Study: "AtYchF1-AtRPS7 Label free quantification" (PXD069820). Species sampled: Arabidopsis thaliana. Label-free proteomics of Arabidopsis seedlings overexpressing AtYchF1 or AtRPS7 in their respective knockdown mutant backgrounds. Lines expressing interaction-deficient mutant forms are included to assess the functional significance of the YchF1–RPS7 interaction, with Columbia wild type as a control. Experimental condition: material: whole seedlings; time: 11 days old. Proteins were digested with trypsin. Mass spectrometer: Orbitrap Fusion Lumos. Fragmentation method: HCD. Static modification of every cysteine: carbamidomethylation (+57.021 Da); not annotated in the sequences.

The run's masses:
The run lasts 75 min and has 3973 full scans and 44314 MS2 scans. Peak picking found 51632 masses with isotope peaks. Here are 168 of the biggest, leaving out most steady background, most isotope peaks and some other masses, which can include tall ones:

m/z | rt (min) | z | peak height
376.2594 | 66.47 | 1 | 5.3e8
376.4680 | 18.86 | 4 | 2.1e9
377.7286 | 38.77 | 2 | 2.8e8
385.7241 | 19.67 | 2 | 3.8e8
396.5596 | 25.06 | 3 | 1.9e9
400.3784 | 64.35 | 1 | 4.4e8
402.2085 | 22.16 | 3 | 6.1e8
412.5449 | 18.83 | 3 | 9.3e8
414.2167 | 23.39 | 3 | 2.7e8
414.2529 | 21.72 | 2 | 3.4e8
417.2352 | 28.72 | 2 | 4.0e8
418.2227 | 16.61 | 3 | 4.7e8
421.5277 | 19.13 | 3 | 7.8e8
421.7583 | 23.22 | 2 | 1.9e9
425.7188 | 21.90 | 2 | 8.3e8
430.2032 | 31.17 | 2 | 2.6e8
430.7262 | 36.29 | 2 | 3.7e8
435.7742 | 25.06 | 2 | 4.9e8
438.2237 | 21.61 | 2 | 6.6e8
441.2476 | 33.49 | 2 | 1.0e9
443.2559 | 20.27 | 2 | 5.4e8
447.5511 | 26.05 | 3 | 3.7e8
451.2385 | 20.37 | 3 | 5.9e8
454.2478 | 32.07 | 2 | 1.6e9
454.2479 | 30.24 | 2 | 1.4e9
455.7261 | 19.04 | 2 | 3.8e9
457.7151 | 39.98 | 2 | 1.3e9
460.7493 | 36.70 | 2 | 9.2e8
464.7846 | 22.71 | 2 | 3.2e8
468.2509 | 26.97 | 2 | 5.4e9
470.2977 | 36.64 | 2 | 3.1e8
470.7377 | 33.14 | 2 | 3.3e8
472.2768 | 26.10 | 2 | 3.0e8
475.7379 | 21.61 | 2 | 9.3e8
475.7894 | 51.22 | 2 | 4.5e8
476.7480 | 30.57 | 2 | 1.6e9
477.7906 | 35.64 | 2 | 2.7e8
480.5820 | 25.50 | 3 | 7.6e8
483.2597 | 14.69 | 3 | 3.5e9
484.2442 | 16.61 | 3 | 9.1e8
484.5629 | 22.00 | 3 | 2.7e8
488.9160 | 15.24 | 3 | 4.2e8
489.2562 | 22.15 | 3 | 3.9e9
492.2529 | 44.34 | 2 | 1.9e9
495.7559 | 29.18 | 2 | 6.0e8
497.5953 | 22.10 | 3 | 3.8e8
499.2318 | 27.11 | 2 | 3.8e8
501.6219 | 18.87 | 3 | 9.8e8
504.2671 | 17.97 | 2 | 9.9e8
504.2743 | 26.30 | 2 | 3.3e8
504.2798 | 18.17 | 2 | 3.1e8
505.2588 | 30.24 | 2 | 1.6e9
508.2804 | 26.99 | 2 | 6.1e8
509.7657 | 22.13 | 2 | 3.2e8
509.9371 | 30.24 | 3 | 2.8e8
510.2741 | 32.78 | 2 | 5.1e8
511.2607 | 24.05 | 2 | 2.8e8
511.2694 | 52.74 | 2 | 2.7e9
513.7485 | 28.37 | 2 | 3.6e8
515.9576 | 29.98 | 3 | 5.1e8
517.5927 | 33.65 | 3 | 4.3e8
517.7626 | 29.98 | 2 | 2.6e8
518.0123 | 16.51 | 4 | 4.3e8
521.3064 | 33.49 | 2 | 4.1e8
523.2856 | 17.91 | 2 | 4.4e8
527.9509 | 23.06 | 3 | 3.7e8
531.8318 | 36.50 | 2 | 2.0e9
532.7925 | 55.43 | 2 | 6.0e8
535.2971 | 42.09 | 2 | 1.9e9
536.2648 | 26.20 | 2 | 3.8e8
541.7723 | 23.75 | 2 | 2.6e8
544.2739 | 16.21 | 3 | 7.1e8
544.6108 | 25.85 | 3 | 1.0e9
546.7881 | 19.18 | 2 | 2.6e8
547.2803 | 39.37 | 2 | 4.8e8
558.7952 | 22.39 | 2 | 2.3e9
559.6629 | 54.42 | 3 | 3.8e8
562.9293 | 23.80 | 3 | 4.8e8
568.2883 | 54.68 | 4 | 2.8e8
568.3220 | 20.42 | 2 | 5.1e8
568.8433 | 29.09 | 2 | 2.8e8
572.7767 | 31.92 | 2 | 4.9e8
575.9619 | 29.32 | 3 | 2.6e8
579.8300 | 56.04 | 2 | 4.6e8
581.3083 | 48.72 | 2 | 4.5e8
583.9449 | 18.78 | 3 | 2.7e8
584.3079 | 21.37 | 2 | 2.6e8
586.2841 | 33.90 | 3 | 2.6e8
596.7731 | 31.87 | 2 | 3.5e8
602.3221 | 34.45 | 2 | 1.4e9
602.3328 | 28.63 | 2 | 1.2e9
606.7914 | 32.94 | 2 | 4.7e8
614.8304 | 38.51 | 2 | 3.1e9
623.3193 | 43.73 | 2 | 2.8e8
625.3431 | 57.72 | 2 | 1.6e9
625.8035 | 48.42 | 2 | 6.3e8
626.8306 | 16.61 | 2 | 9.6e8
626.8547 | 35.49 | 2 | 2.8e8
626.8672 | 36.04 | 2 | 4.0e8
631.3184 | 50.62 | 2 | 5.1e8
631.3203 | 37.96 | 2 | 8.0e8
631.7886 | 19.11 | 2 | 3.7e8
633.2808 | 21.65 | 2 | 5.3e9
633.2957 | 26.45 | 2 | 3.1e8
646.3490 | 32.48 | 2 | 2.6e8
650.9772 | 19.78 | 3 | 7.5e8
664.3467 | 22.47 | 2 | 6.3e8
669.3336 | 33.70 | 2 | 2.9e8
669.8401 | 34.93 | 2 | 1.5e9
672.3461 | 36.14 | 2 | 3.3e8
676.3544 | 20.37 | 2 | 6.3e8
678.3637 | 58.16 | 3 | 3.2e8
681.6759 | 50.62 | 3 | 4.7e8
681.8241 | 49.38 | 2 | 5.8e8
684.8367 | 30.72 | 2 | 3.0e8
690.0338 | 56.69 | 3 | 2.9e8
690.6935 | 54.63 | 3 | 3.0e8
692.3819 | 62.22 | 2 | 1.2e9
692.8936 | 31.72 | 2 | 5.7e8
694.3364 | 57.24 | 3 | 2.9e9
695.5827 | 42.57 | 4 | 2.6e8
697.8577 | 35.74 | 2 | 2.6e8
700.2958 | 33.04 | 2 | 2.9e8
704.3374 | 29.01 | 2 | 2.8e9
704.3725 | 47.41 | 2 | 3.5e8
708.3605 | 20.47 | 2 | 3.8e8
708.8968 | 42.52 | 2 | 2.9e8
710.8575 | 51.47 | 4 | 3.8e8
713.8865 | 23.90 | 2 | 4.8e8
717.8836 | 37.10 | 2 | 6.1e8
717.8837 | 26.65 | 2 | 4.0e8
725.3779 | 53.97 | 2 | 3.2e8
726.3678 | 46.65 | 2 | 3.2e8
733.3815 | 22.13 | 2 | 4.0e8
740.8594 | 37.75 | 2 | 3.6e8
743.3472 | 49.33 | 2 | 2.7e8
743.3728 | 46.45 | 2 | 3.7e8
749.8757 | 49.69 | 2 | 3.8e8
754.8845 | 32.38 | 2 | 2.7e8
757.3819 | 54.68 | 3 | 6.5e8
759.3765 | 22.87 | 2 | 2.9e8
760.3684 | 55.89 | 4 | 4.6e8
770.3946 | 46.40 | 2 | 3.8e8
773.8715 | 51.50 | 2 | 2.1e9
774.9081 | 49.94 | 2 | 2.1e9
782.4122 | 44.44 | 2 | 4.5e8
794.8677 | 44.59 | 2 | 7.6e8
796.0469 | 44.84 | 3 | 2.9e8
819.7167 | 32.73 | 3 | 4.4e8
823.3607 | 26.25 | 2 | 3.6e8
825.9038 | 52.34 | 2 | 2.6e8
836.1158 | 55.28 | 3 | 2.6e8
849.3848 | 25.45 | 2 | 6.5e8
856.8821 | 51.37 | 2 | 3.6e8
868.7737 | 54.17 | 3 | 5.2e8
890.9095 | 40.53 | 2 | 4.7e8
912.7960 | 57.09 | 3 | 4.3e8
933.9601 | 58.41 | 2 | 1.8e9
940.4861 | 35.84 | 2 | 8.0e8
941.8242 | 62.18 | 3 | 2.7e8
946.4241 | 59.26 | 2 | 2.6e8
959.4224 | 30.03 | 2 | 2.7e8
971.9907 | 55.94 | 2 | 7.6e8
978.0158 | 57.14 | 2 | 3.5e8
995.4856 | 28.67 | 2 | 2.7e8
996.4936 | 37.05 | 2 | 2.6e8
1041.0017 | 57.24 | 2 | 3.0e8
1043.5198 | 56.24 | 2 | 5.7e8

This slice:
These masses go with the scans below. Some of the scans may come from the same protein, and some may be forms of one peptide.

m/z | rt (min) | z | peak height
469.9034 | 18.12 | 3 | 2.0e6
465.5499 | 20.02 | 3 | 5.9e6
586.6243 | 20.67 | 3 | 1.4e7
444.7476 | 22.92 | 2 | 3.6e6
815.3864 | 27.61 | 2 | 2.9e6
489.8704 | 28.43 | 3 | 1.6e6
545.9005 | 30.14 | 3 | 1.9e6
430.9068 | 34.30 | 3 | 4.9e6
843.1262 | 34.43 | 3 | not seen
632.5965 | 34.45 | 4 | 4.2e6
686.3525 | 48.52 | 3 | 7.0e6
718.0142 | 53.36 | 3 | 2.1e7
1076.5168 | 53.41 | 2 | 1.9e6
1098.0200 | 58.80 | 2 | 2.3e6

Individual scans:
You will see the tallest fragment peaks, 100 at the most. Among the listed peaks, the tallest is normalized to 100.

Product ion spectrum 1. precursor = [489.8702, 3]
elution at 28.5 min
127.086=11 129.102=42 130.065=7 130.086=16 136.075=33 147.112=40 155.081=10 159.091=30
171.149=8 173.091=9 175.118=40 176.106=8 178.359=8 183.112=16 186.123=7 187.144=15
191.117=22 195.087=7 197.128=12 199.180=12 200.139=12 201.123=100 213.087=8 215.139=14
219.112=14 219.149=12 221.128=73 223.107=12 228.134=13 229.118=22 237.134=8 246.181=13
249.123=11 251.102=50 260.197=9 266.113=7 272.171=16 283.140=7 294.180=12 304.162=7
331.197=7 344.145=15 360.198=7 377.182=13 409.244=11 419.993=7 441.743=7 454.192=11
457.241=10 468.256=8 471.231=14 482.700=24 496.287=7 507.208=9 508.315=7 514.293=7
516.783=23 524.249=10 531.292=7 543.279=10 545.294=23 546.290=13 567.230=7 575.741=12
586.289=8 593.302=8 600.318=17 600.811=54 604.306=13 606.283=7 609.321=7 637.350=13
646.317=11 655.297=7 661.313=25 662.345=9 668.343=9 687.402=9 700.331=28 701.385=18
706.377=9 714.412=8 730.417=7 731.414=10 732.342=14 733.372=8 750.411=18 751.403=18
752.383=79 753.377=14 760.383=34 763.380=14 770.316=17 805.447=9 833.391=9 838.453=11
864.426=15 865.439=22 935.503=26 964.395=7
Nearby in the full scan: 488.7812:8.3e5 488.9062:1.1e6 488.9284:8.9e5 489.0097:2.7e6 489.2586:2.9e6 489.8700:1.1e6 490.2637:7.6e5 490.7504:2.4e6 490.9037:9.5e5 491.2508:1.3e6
Peak labels: immonium W (159.091), y(1) (175.118), y(3) (377.182), y(7)^2 (454.192), y(8)^2 (482.700), y(4) (524.249), y(9)-NH3^2 (567.230), y(9)^2 (575.741), y(5) (655.297), y(6) (770.316), y(8) (964.395)
ID: ESTWGHDMFSDR
Certainty: strong, 90%
Lower-ranked matches: n/a

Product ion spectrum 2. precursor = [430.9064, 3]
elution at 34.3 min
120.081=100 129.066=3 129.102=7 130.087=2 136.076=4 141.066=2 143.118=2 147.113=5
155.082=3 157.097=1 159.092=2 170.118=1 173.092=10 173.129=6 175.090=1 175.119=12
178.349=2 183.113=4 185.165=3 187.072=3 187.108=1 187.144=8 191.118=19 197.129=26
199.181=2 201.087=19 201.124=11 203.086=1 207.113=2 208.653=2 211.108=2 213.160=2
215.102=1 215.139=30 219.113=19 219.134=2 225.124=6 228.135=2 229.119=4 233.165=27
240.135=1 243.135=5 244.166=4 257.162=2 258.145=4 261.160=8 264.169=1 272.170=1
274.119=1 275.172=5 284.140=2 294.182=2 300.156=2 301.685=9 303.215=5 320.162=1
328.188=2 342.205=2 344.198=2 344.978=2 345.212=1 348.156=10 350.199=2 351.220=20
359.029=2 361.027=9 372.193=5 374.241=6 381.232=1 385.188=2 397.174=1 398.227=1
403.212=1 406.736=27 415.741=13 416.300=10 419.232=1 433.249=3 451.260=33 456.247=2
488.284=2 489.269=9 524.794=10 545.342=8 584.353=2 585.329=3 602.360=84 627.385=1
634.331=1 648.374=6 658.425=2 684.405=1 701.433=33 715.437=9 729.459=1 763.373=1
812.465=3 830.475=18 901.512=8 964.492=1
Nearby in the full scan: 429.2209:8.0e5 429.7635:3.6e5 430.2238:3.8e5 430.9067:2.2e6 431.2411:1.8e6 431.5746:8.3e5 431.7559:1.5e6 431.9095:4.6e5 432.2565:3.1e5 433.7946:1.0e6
Peak labels: immonium F (120.081), internal VG-CO (129.102), internal VG (157.097), internal AE-CO (173.092), y(1) (175.119), internal GE (187.072), internal FA-CO (191.118), internal AE (201.087), internal EV-CO (201.124), y(3)^2 (208.653), internal EV-H2O (211.108), a(2) (215.139), internal FA (219.113), b(2)-H2O (225.124), internal EV (229.119), internal LF-CO (233.165), b(2) (243.135), internal LF (261.160), y(4)-H2O^2 (264.169), internal AEV (300.156), y(5)^2 (301.685), y(2) (303.215), internal FAE (348.156), y(9)^3 (350.199), y(6)^2 (351.220), b(3)-H2O (372.193), y(7)-H2O^2 (406.736), y(7)^2 (415.741), y(3) (416.300), y(8)^2 (451.260), y(9)^2 (524.794), y(4) (545.342), y(5)-H2O (584.353), y(5) (602.360), y(6)-NH3 (684.405), y(6) (701.433), y(7)-H2O (812.465), y(7) (830.475), y(8) (901.512)
ID: ELFAEVGELKR
Certainty: very strong, 99%
Lower-ranked matches: n/a

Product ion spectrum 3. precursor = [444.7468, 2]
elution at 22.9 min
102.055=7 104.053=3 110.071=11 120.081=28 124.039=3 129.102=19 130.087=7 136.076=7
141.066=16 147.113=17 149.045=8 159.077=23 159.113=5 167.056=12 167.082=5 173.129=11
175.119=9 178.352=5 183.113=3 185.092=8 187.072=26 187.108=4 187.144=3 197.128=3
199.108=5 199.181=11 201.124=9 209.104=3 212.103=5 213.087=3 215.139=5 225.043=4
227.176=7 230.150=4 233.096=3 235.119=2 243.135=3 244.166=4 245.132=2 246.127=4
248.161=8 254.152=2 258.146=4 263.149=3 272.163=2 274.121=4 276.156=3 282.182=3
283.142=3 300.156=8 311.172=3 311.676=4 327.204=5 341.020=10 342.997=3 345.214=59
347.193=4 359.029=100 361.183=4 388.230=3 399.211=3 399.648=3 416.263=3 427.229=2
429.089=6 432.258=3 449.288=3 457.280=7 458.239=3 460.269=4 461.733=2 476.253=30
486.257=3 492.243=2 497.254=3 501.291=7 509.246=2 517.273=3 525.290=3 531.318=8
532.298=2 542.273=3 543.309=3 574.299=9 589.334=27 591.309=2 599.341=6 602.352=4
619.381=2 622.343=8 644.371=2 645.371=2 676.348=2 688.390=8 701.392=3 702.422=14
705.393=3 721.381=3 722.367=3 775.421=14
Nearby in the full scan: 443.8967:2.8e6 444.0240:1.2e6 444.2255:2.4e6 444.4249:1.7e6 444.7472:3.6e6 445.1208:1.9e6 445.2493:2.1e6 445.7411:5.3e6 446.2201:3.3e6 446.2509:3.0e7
Peak labels: immonium E (102.055), immonium M (104.053), y(1)-H2O (129.102), y(1)-NH3 (130.087), y(1) (147.113), a(2) (159.077), b(2) (187.072), y(2)-H2O (230.150), y(2) (248.161), a(3) (272.163), b(3) (300.156), y(3)-H2O (327.204), y(3) (345.214), y(4)-H2O (458.239), y(4) (476.253), y(5) (589.334), y(6) (702.422)
ID: GEIIMPTK
Certainty: very strong, 99%
Lower-ranked matches: n/a
Probably co-isolated: AHGGVSVFGGVGER (3+), giving y(1) (175.119), b(2) (209.104), y(3) (361.183), b(6) (509.246), y(5) (517.273), y(6) (574.299)

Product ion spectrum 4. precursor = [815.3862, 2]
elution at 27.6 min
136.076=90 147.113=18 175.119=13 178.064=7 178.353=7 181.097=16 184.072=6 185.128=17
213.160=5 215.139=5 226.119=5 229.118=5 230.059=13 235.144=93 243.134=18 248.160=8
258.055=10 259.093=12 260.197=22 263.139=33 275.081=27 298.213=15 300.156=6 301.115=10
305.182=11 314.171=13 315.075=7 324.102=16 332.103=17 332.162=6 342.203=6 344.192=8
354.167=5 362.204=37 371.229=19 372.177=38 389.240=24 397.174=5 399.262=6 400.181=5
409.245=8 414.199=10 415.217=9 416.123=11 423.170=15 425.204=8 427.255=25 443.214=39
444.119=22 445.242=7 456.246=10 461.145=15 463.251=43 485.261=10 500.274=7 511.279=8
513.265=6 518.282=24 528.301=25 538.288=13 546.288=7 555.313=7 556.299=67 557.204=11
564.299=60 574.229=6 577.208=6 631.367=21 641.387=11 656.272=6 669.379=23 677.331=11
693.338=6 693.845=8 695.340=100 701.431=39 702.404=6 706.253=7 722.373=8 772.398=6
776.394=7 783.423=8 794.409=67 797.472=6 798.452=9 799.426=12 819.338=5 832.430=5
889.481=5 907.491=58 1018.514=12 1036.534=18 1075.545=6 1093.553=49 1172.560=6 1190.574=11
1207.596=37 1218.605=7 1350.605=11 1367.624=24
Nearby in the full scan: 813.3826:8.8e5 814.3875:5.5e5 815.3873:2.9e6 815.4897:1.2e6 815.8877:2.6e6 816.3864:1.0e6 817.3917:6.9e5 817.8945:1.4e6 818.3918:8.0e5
Peak labels: immonium Y (136.076), y(1) (147.113), internal LV (213.160), internal EL-CO (215.139), a(2) (235.144), internal EL (243.134), y(2) (248.160), b(2) (263.139), internal CN (275.081), internal GEL (300.156), internal NGE (301.115), y(3) (305.182), internal YC (324.102), internal CNG (332.103), internal VMT (332.162), internal ELV (342.203), y(4)-H2O (344.192), y(4) (362.204), internal NGEL (414.199), b(3) (423.170), y(5)-H2O (445.242), internal CNGE (461.145), y(5) (463.251), y(6)-H2O (546.288), y(6) (564.299), b(5)-NH3 (577.208), y(7)-H2O (677.331), y(7) (695.340), b(6)-NH3 (706.253), y(8)-H2O (776.394), y(8) (794.409), b(7)-NH3 (819.338), y(9)-H2O (889.481), y(9) (907.491), y(10)-H2O (1018.514), y(10) (1036.534), y(11)-H2O (1075.545), y(11) (1093.553), y(12)-NH3 (1190.574), y(12) (1207.596), y(13)-NH3 (1350.605), y(13) (1367.624)
ID: VYCNGELVMTTGGTK
Certainty: very strong, 99%
Lower-ranked matches: n/a

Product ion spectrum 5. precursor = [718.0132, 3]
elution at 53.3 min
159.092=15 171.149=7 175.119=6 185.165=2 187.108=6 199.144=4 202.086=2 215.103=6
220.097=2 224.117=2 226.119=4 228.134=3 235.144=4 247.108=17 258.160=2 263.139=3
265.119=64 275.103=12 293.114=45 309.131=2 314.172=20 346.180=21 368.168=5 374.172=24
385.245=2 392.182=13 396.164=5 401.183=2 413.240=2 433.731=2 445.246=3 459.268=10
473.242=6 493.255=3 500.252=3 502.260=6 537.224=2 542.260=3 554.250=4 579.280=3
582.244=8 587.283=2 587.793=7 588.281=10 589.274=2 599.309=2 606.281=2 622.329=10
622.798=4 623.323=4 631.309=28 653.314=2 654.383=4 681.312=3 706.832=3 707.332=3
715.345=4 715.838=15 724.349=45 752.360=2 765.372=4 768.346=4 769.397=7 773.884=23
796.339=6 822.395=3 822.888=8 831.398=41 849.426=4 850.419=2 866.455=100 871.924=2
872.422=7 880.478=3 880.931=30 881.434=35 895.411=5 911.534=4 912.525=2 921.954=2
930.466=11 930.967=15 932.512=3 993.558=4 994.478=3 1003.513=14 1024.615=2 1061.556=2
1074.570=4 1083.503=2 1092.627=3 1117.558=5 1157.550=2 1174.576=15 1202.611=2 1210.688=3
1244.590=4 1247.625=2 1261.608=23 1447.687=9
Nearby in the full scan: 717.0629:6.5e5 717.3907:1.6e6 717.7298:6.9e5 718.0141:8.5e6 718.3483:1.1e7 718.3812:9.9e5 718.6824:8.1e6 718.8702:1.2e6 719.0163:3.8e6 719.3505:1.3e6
Peak labels: immonium W (159.092), internal VV-CO (171.149), y(1) (175.119), internal VD-CO (187.108), internal VV (199.144), internal VD (215.103), internal YV-CO (235.144), internal YV (263.139), a(2) (265.119), b(2)-H2O (275.103), b(2) (293.114), internal GNH (309.131), internal VVD (314.172), y(3) (346.180), b(3)-H2O (374.172), b(3) (392.182), internal SGNH (396.164), internal DVW (401.183), internal VVDV (413.240), y(7)^2 (433.731), y(4) (459.268), b(4)-H2O (473.242), internal VDVW (500.252), y(8)^2 (502.260), y(10)-NH3^2 (579.280), y(10)^2 (587.793), b(5) (606.281), y(5) (622.329), y(11)-NH3^2 (622.798), y(11)^2 (631.309), y(12)-H2O^2 (715.345), y(12)-NH3^2 (715.838), y(12)^2 (724.349), y(13)-NH3^2 (765.372), y(6) (769.397), y(13)^2 (773.884), y(14)-H2O^2 (822.395), y(14)-NH3^2 (822.888), y(14)^2 (831.398), y(7)-NH3 (849.426), y(7) (866.455), y(15)-H2O^2 (871.924), y(15)-NH3^2 (872.422), y(15)^2 (880.931), y(15)^2 iso1 (881.434), b(15)-NH3^2 (895.411), y(16)-NH3^2 (921.954), y(16)^2 (930.466), y(16)^2 iso1 (930.967), y(8) (1003.513), y(9) (1117.558), y(10)-NH3 (1157.550), y(10) (1174.576), y(11)-NH3 (1244.590), y(11) (1261.608), y(12) (1447.687)
ID: EYVVDVWSGNHPFYLGNR
Certainty: very strong, 99%
Lower-ranked matches: n/a

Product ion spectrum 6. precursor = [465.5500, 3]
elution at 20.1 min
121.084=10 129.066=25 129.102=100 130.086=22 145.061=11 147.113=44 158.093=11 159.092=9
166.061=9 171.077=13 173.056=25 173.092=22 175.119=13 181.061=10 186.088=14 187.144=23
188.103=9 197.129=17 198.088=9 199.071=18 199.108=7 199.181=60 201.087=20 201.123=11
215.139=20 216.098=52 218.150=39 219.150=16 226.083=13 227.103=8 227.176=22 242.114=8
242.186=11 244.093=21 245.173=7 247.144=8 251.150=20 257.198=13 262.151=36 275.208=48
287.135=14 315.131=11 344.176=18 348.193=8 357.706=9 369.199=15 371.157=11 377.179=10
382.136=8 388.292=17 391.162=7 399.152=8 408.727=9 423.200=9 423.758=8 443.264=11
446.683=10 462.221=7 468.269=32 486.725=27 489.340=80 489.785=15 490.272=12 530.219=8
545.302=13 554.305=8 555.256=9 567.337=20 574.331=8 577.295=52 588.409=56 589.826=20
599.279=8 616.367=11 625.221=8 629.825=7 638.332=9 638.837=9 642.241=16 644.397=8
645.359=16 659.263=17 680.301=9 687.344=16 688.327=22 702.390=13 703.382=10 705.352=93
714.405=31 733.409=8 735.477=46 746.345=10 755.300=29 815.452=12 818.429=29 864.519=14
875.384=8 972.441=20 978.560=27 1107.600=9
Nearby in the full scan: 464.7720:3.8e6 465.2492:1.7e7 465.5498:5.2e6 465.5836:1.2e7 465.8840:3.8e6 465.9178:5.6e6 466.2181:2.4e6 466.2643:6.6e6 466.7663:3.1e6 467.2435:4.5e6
Peak labels: y(1)-H2O (129.102), y(1)-NH3 (130.086), a(1) (145.061), y(1) (147.113), b(1) (173.056), y(2)-NH3 (201.123), y(2) (218.150), b(3) (423.200), y(4) (462.221), y(8)^2 (486.725), y(9)^2 (555.256), y(5) (599.279), y(6) (746.345), y(7) (875.384), y(8) (972.441)
ID: (+43.01)-ELHPEFHEDAK
Certainty: weak, 40%
Lower-ranked matches: n/a

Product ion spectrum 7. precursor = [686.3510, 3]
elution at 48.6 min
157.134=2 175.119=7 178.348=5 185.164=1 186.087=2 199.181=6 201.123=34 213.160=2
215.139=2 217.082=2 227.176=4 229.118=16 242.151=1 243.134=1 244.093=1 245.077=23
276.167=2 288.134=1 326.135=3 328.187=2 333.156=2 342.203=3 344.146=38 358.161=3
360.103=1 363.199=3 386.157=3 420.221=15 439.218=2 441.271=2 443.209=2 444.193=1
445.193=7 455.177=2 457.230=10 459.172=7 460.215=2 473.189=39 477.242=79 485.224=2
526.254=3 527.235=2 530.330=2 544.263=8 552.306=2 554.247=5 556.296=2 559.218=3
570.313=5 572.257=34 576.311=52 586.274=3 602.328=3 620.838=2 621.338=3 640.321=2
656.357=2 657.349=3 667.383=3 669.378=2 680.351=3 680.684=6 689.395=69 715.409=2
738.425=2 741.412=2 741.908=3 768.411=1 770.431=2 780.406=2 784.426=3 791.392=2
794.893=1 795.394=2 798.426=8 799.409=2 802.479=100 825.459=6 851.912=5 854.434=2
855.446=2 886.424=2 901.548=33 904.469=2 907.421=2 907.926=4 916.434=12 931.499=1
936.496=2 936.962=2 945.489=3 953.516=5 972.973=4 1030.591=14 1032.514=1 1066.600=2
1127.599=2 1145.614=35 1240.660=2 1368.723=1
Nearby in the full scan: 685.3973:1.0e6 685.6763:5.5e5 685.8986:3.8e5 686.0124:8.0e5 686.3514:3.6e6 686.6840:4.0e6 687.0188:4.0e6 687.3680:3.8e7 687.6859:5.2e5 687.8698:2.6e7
Peak labels: y(1) (175.119), b(2) (186.087), b(3) (333.156), b(4)-NH3 (444.193), y(4) (530.330), b(5)-NH3 (559.218), y(11)^2 (620.838), y(11)^2 iso1 (621.338), y(12)^2 (656.357), y(5) (667.383), prec-H2O^3 (680.351), prec-H2O^3 iso1 (680.684), y(6) (738.425), y(14)^2 (741.412), y(14)^2 iso1 (741.908), y(7) (825.459), y(16)-NH3^2 (854.434), y(8) (953.516), y(9) (1066.600), y(11) (1240.660), y(13) (1368.723)
ID: QGFQDLGASSLQSAHELLR
Certainty: strong, 90%
Lower-ranked matches: n/a

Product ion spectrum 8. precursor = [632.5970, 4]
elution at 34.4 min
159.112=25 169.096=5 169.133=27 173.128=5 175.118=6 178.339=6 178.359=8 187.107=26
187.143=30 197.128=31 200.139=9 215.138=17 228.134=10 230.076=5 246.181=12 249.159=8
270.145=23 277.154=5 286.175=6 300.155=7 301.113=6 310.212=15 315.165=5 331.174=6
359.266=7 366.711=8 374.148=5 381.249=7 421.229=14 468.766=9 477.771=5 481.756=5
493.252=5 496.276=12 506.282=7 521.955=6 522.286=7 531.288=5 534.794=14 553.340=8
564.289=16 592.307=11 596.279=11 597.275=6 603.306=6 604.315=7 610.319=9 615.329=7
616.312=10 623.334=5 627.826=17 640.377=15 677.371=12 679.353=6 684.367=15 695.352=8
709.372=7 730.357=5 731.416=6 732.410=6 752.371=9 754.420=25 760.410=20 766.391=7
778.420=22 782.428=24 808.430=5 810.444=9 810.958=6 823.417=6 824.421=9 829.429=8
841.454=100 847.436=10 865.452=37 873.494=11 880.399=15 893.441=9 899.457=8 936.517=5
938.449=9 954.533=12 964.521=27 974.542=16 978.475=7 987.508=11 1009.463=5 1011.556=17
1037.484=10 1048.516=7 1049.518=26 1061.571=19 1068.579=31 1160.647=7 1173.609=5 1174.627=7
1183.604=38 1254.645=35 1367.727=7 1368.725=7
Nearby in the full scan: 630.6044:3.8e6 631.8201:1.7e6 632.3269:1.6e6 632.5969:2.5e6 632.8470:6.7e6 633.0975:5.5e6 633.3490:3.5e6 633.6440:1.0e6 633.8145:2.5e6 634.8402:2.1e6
Peak labels: a(2) (159.112), b(2)-H2O (169.096), internal VP-CO (169.133), b(2) (187.107), internal TL-CO (187.143), internal VP (197.128), internal TL (215.138), internal GGI (228.134), internal DGG (230.076), y(2) (246.181), b(3)-H2O (270.145), internal TLA (286.175), internal IAD (300.155), internal ADGG (301.113), internal PVI (310.212), internal ISN (315.165), y(3) (359.266), internal PVIA (381.249), y(8)^2 (421.229), y(9)-H2O^2 (468.766), y(9)^2 (477.771), internal PVIAD (496.276), y(10)^2 (506.282), y(16)^3 (521.955), b(11)-H2O^2 (522.286), b(11)^2 (531.288), y(11)^2 (534.794), y(5) (553.340), y(12)^2 (592.307), y(13)^2 (627.826), y(6) (640.377), y(14)^2 (684.367), y(7) (754.420), b(17)-H2O^2 (778.420), y(16)^2 (782.428), b(8) (808.430), y(8)-NH3 (824.421), y(8) (841.454), b(9)-H2O (847.436), b(9) (865.452), y(9)-H2O (936.517), y(9) (954.533), b(10) (964.521), y(10) (1011.556), b(11) (1061.571), y(11) (1068.579), b(12) (1160.647), y(12) (1183.604), y(13) (1254.645), y(14) (1367.727), y(14) iso1 (1368.725)
ID: VSTLAAQHGVPVIADGGISNSGHIVK
Certainty: very strong, 99%
Lower-ranked matches: n/a

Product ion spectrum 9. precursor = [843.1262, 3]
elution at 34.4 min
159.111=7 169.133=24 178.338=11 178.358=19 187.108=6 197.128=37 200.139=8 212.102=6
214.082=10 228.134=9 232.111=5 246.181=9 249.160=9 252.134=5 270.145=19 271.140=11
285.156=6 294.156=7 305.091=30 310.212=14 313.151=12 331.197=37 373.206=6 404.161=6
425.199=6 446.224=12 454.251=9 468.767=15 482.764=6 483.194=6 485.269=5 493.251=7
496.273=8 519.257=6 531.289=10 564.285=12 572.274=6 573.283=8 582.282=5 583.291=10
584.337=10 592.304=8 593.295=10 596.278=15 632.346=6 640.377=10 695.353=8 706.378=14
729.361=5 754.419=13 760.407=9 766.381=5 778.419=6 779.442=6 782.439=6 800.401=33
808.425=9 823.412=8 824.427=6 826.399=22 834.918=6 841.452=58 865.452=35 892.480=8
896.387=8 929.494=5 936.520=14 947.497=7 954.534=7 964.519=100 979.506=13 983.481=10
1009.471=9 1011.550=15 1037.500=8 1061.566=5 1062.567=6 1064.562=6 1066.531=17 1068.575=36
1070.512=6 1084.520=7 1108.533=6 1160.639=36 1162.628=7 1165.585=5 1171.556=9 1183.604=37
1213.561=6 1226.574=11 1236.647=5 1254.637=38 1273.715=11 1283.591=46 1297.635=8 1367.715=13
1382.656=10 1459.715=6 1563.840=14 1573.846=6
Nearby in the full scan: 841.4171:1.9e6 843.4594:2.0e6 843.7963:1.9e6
Same neutral mass as scan 8, at another charge and at about the same time. The peaks in common include scan 8's y(8), y(9), y(10), y(11), y(12), y(12)^2, y(13) and y(14).
Peak labels: a(2) (159.111), internal VP-CO (169.133), b(2) (187.108), internal VP (197.128), internal GGI (228.134), y(2) (246.181), b(3)-H2O (270.145), internal AAQ (271.140), internal HGV (294.156), internal PVI (310.212), internal STLA (373.206), y(9)-H2O^2 (468.767), b(10)^2 (482.764), internal PVIAD (496.273), b(11)^2 (531.289), y(12)-H2O^2 (583.291), y(12)^2 (592.304), y(6) (640.377), y(7) (754.419), b(17)-H2O^2 (778.419), b(8) (808.425), y(8)-NH3 (824.427), y(8) (841.452), b(9) (865.452), y(9)-H2O (936.520), b(10)-NH3 (947.497), y(9) (954.534), b(10) (964.519), b(21)-NH3^2 (979.506), y(10) (1011.550), b(11) (1061.566), b(11) iso1 (1062.567), y(11) (1068.575), b(12) (1160.639), y(24)-NH3^2 (1162.628), y(12)-H2O (1165.585), y(12) (1183.604), y(13)-H2O (1236.647), y(13) (1254.637), b(13) (1273.715), y(14) (1367.715), y(16) (1563.840), b(17) (1573.846)
ID: VSTLAAQHGVPVIADGGISNSGHIVK
Certainty: very strong, 99%
Lower-ranked matches: n/a

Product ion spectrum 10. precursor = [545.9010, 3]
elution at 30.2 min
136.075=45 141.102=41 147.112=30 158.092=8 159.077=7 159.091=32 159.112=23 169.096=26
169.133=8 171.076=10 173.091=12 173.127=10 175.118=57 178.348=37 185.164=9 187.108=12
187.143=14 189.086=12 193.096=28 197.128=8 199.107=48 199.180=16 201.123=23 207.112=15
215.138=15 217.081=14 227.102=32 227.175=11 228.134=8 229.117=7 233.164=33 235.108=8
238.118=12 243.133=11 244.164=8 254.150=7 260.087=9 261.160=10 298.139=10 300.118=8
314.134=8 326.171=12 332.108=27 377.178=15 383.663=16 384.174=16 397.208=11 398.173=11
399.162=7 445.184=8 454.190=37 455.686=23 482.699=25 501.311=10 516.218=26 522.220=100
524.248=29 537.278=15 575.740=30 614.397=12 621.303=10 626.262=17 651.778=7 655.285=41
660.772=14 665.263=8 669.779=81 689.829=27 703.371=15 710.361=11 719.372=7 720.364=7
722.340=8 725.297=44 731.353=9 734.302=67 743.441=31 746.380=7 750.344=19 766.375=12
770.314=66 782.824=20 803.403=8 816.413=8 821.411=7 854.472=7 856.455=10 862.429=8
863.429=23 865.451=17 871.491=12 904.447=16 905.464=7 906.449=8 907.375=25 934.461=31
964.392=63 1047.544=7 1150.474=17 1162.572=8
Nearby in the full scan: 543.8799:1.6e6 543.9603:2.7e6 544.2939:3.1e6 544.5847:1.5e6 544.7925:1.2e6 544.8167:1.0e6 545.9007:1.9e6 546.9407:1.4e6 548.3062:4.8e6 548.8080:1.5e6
Against scan 1, this peptide measures about 168.09 Da heavier. Shared peaks include scan 1's y(3), y(4), y(5), y(6), y(7)^2, y(8), y(8)^2 and y(9)^2.
Peak labels: a(2) (141.102), y(1)-NH3 (158.092), immonium W (159.091), b(2) (169.096), y(1) (175.118), b(3) (298.139), internal PES (314.134), y(3) (377.178), y(7)-H2O^2 (445.184), y(7)^2 (454.190), y(8)^2 (482.699), y(13)^3 (522.220), y(4) (524.248), y(9)^2 (575.740), y(10)^2 (626.262), y(5) (655.285), y(11)-H2O^2 (660.772), y(11)^2 (669.779), y(12)-H2O^2 (725.297), y(12)^2 (734.302), y(6) (770.314), y(13)^2 (782.824), y(7) (907.375), y(8) (964.392), y(9) (1150.474)
ID: APESTWGHDMFSDR
Certainty: very strong, 99%
Lower-ranked matches: n/a

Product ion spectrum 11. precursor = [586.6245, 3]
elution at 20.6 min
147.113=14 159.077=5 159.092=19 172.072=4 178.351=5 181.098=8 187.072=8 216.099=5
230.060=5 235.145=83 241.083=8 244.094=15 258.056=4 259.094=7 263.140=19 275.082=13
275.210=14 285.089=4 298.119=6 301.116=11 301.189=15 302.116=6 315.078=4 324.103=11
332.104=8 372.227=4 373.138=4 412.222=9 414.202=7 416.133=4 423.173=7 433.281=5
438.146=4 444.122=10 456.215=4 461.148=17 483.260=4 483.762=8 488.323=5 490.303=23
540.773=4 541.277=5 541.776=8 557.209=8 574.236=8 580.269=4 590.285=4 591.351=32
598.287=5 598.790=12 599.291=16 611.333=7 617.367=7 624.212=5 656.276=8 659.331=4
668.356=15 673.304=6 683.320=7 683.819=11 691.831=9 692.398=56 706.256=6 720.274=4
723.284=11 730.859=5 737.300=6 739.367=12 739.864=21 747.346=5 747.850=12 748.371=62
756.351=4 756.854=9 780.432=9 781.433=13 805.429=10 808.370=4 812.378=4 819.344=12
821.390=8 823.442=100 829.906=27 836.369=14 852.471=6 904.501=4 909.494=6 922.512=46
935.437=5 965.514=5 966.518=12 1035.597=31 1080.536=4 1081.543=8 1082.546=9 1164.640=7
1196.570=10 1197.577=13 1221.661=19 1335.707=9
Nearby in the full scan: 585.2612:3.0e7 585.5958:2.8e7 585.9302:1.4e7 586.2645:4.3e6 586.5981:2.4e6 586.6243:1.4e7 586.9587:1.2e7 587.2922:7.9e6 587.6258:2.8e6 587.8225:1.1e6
Relative to scan 4, this peptide measures about 128.09 Da heavier. The peaks in common include that scan's b(2), b(3) and y(1). Shifted by that mass: that scan's y(3) to 433.281 (y(4) here), y(4) to 490.303 (y(5) here), y(5) to 591.351 (y(6) here), y(6) to 692.398 (y(7) here), y(7) to 823.442 (y(8) here).
Peak labels: y(1) (147.113), internal TG (159.077), internal NG (172.072), internal GE (187.072), internal TGG (216.099), a(2) (235.145), b(2) (263.140), internal CN (275.082), y(2) (275.210), internal NGE (301.116), internal YC (324.103), internal CNG (332.104), y(8)^2 (412.222), internal NGEL (414.202), b(3) (423.173), y(4) (433.281), internal YCN (438.146), internal CNGE (461.148), y(5) (490.303), y(6) (591.351), y(12)^2 (611.333), y(13)^2 (668.356), y(7) (692.398), b(6)-NH3 (706.256), b(6) (723.284), y(14)-H2O^2 (739.367), y(14)-NH3^2 (739.864), y(14)^2 (748.371), y(8)-H2O (805.429), a(7) (808.370), b(7)-NH3 (819.344), y(15)-NH3^2 (821.390), y(8) (823.442), y(15)^2 (829.906), b(7) (836.369), y(9)-H2O (904.501), y(9) (922.512), b(8) (935.437), y(10) (1035.597), y(11) (1164.640), y(12) (1221.661), y(13) (1335.707)
ID: VYCNGELVMTTGGTKK
Certainty: very strong, 99%
Lower-ranked matches: n/a
Probably co-isolated: GGEEWDDGGAYENVKK (3+), giving b(3) (244.094), b(4) (373.138), y(4) (488.323), y(5) (617.367), y(6) (780.432), y(9) (965.514), y(10) (1080.536)

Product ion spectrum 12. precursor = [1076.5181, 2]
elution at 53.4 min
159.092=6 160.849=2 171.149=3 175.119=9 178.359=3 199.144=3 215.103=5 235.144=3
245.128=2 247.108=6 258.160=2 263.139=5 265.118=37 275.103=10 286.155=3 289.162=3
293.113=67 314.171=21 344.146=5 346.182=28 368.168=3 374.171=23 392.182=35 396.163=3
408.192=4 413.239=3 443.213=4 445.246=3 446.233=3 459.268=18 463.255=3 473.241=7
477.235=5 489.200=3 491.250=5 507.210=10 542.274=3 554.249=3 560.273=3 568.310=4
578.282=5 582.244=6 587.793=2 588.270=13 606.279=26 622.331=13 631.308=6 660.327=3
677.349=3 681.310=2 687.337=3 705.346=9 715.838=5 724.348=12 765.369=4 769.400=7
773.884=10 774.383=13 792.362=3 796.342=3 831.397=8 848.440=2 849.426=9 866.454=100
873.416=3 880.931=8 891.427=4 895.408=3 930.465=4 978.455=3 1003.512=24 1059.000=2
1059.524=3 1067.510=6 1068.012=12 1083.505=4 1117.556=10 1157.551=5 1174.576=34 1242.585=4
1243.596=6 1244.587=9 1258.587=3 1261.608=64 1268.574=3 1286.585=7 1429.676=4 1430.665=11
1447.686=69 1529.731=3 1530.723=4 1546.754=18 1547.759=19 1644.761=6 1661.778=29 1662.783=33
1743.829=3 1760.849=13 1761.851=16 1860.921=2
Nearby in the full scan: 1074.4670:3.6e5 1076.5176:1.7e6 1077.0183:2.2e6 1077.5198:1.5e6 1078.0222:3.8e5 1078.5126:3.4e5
The same neutral mass as scan 5, in a different charge state and at about the same time. The peaks in common include scan 5's y(11), y(11)^2, y(12), y(12)^2, y(13)^2, y(14)^2, y(15)^2 and y(16)^2.
Peak labels: immonium W (159.092), internal VV-CO (171.149), y(1) (175.119), internal VV (199.144), internal VD (215.103), internal YV-CO (235.144), internal PF (245.128), internal VW-CO (258.160), internal YV (263.139), a(2) (265.118), b(2)-H2O (275.103), internal VW (286.155), y(2) (289.162), b(2) (293.113), internal VVD (314.171), y(3) (346.182), b(3)-H2O (374.171), b(3) (392.182), internal SGNH (396.163), internal PFY (408.192), internal VVDV (413.239), y(4) (459.268), a(4) (463.255), b(4)-H2O (473.241), internal YVVD (477.235), b(4) (491.250), a(5) (578.282), y(10)^2 (587.793), b(5)-H2O (588.270), b(5) (606.279), y(5) (622.331), y(11)^2 (631.308), a(6) (677.349), b(6)-H2O (687.337), b(6) (705.346), y(12)-NH3^2 (715.838), y(12)^2 (724.348), y(13)-NH3^2 (765.369), y(6) (769.400), y(13)^2 (773.884), y(13)^2 iso1 (774.383), y(14)^2 (831.397), y(7)-NH3 (849.426), y(7) (866.454), b(7)-H2O (873.416), y(15)^2 (880.931), b(7) (891.427), b(15)-NH3^2 (895.408), y(16)^2 (930.465), b(8) (978.455), y(8) (1003.512), prec-H2O^2 (1067.510), prec-NH3^2 (1068.012), y(9) (1117.556), y(10)-NH3 (1157.551), y(10) (1174.576), y(11)-H2O (1243.596), y(11)-NH3 (1244.587), a(11) (1258.587), y(11) (1261.608), b(11)-H2O (1268.574), b(11) (1286.585), y(12)-H2O (1429.676), y(12)-NH3 (1430.665), y(12) (1447.686), y(13)-NH3 (1529.731), y(13)-NH3 iso1 (1530.723), y(13) (1546.754), y(13) iso1 (1547.759), y(14)-NH3 (1644.761), y(14) (1661.778), y(14) iso1 (1662.783), y(15)-NH3 (1743.829), y(15) (1760.849), y(15) iso1 (1761.851)
ID: EYVVDVWSGNHPFYLGNR
Certainty: very strong, 99%
Lower-ranked matches: n/a

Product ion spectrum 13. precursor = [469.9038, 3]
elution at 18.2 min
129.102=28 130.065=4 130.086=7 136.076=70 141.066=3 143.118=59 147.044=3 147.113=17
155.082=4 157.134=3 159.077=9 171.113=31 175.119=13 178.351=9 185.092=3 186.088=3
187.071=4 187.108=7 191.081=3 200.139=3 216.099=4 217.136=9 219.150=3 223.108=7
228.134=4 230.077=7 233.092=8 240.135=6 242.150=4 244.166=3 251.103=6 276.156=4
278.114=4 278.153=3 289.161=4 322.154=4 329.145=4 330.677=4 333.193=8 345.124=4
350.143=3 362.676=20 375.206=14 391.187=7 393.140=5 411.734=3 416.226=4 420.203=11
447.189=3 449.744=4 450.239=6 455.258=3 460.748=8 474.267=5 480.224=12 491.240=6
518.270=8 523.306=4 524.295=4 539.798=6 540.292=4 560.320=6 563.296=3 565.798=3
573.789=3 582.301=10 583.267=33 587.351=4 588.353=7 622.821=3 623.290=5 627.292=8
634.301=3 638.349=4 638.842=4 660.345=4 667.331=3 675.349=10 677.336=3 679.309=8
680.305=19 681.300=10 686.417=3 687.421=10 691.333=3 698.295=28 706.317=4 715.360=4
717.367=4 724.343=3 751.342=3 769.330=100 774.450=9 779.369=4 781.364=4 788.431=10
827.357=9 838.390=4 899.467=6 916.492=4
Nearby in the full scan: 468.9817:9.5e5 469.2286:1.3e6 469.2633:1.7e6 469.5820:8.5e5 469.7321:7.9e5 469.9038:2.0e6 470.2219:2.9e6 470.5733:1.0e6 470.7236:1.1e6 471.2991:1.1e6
Peak labels: y(1)-H2O (129.102), y(1)-NH3 (130.086), immonium Y (136.076), y(1) (147.113), b(2) (278.114), y(2) (278.153), y(3) (375.206), b(3) (393.140), y(8)-H2O^2 (449.744), y(8)-NH3^2 (450.239), y(5) (560.320), y(10)^2 (565.798), y(11)^2 (622.821), y(6) (675.349), y(7) (788.431), y(8)-NH3 (899.467), y(8) (916.492)
ID: YNDVQLDGKPMK
Certainty: very strong, 99%
Lower-ranked matches: n/a

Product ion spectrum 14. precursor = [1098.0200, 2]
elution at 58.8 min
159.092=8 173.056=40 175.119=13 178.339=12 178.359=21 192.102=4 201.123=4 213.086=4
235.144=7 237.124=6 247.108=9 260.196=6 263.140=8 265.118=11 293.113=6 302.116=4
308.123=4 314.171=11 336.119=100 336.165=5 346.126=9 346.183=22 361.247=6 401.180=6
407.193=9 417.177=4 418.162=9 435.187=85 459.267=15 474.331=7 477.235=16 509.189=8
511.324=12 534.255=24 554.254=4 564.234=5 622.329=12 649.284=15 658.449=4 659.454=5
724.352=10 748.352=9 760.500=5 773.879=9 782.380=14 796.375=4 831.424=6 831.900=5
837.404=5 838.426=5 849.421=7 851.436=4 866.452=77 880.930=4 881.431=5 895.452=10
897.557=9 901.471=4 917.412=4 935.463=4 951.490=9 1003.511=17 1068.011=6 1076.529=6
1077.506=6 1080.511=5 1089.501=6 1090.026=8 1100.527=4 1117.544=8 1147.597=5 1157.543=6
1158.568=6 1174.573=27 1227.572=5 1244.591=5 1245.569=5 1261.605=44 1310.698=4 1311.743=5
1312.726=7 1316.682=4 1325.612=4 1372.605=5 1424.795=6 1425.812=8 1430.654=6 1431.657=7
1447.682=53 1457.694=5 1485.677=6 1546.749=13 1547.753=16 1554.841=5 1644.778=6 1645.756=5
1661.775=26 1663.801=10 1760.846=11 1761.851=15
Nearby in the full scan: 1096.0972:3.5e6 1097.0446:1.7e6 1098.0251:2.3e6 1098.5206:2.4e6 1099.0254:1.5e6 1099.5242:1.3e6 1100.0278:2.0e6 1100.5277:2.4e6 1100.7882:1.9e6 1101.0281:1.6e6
Against scan 12, this peptide measures about 43.00 Da heavier. Recurring here: that scan's y(11), y(12), y(12)^2, y(13), y(13)^2, y(14), y(15) and y(15)^2. Moved by the same mass: scan 12's b(2) to 336.119, b(3) to 435.187, b(4) to 534.255, b(5) to 649.284, b(6) to 748.352.
Peak labels: immonium W (159.092), b(1) (173.056), y(1) (175.119), internal YV-CO (235.144), internal YV (263.140), a(2) (308.123), internal VVD (314.171), b(2) (336.119), y(3) (346.183), internal DVW (401.180), a(3) (407.193), b(3)-H2O (417.177), b(3) (435.187), y(4) (459.267), internal YVVD (477.235), b(4) (534.255), y(5) (622.329), b(5) (649.284), y(12)^2 (724.352), b(6) (748.352), y(13)^2 (773.879), y(7)-NH3 (849.421), y(7) (866.452), y(15)^2 (880.930), y(15)^2 iso1 (881.431), y(8) (1003.511), prec-NH3^2 (1089.501), y(9)-NH3 (1100.527), y(9) (1117.544), y(10)-NH3 (1157.543), y(10) (1174.573), y(11)-NH3 (1244.591), y(11) (1261.605), y(12)-NH3 (1430.654), y(12)-NH3 iso1 (1431.657), y(12) (1447.682), y(13) (1546.749), y(13) iso1 (1547.753), y(14) (1661.775), y(15) (1760.846), y(15) iso1 (1761.851)
ID: (+43.01)-EYVVDVWSGNHPFYLGNR
Certainty: strong, 90%
Lower-ranked matches: n/a

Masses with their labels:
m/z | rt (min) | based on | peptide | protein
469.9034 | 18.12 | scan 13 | YNDVQLDGKPMK | ALY1
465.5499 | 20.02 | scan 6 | (+43.01)-ELHPEFHEDAK (only a guess) | RPL31, if the peptide is right
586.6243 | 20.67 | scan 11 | VYCNGELVMTTGGTKK | RPL31
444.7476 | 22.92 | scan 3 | GEIIMPTK | RPL31
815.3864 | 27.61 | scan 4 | VYCNGELVMTTGGTK | RPL31
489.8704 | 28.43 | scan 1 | ESTWGHDMFSDR | ALY1
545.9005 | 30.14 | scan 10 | APESTWGHDMFSDR | ALY1
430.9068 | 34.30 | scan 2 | ELFAEVGELKR | ALY1
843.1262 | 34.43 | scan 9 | VSTLAAQHGVPVIADGGISNSGHIVK | At1g16350
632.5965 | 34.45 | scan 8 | VSTLAAQHGVPVIADGGISNSGHIVK | At1g16350
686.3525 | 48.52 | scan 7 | QGFQDLGASSLQSAHELLR | At1g16350
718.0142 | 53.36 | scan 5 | EYVVDVWSGNHPFYLGNR | RPL31
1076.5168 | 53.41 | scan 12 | EYVVDVWSGNHPFYLGNR | RPL31
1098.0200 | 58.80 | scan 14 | (+43.01)-EYVVDVWSGNHPFYLGNR | RPL31

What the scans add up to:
- Scans 1, 2, 10 and 13: 4 peptides of THO complex subunit 4A (ALY1, Q8L773). These scans cover residues 58-71, 106-116 and 148-159 of its 244 residues.
- Scans 3, 4, 5, 11, 12 and 14: 4 peptides of Large ribosomal subunit protein bL31c (RPL31, Q9FWS4). These scans cover residues 63-96 and 127-134 of its 144 residues. Scan 6 may belong here too.
- Scans 7, 8 and 9: 2 peptides of Inosine-5'-monophosphate dehydrogenase 2 (At1g16350, Q9SA34). These scans cover residues 340-365 and 454-472 of its 502 residues.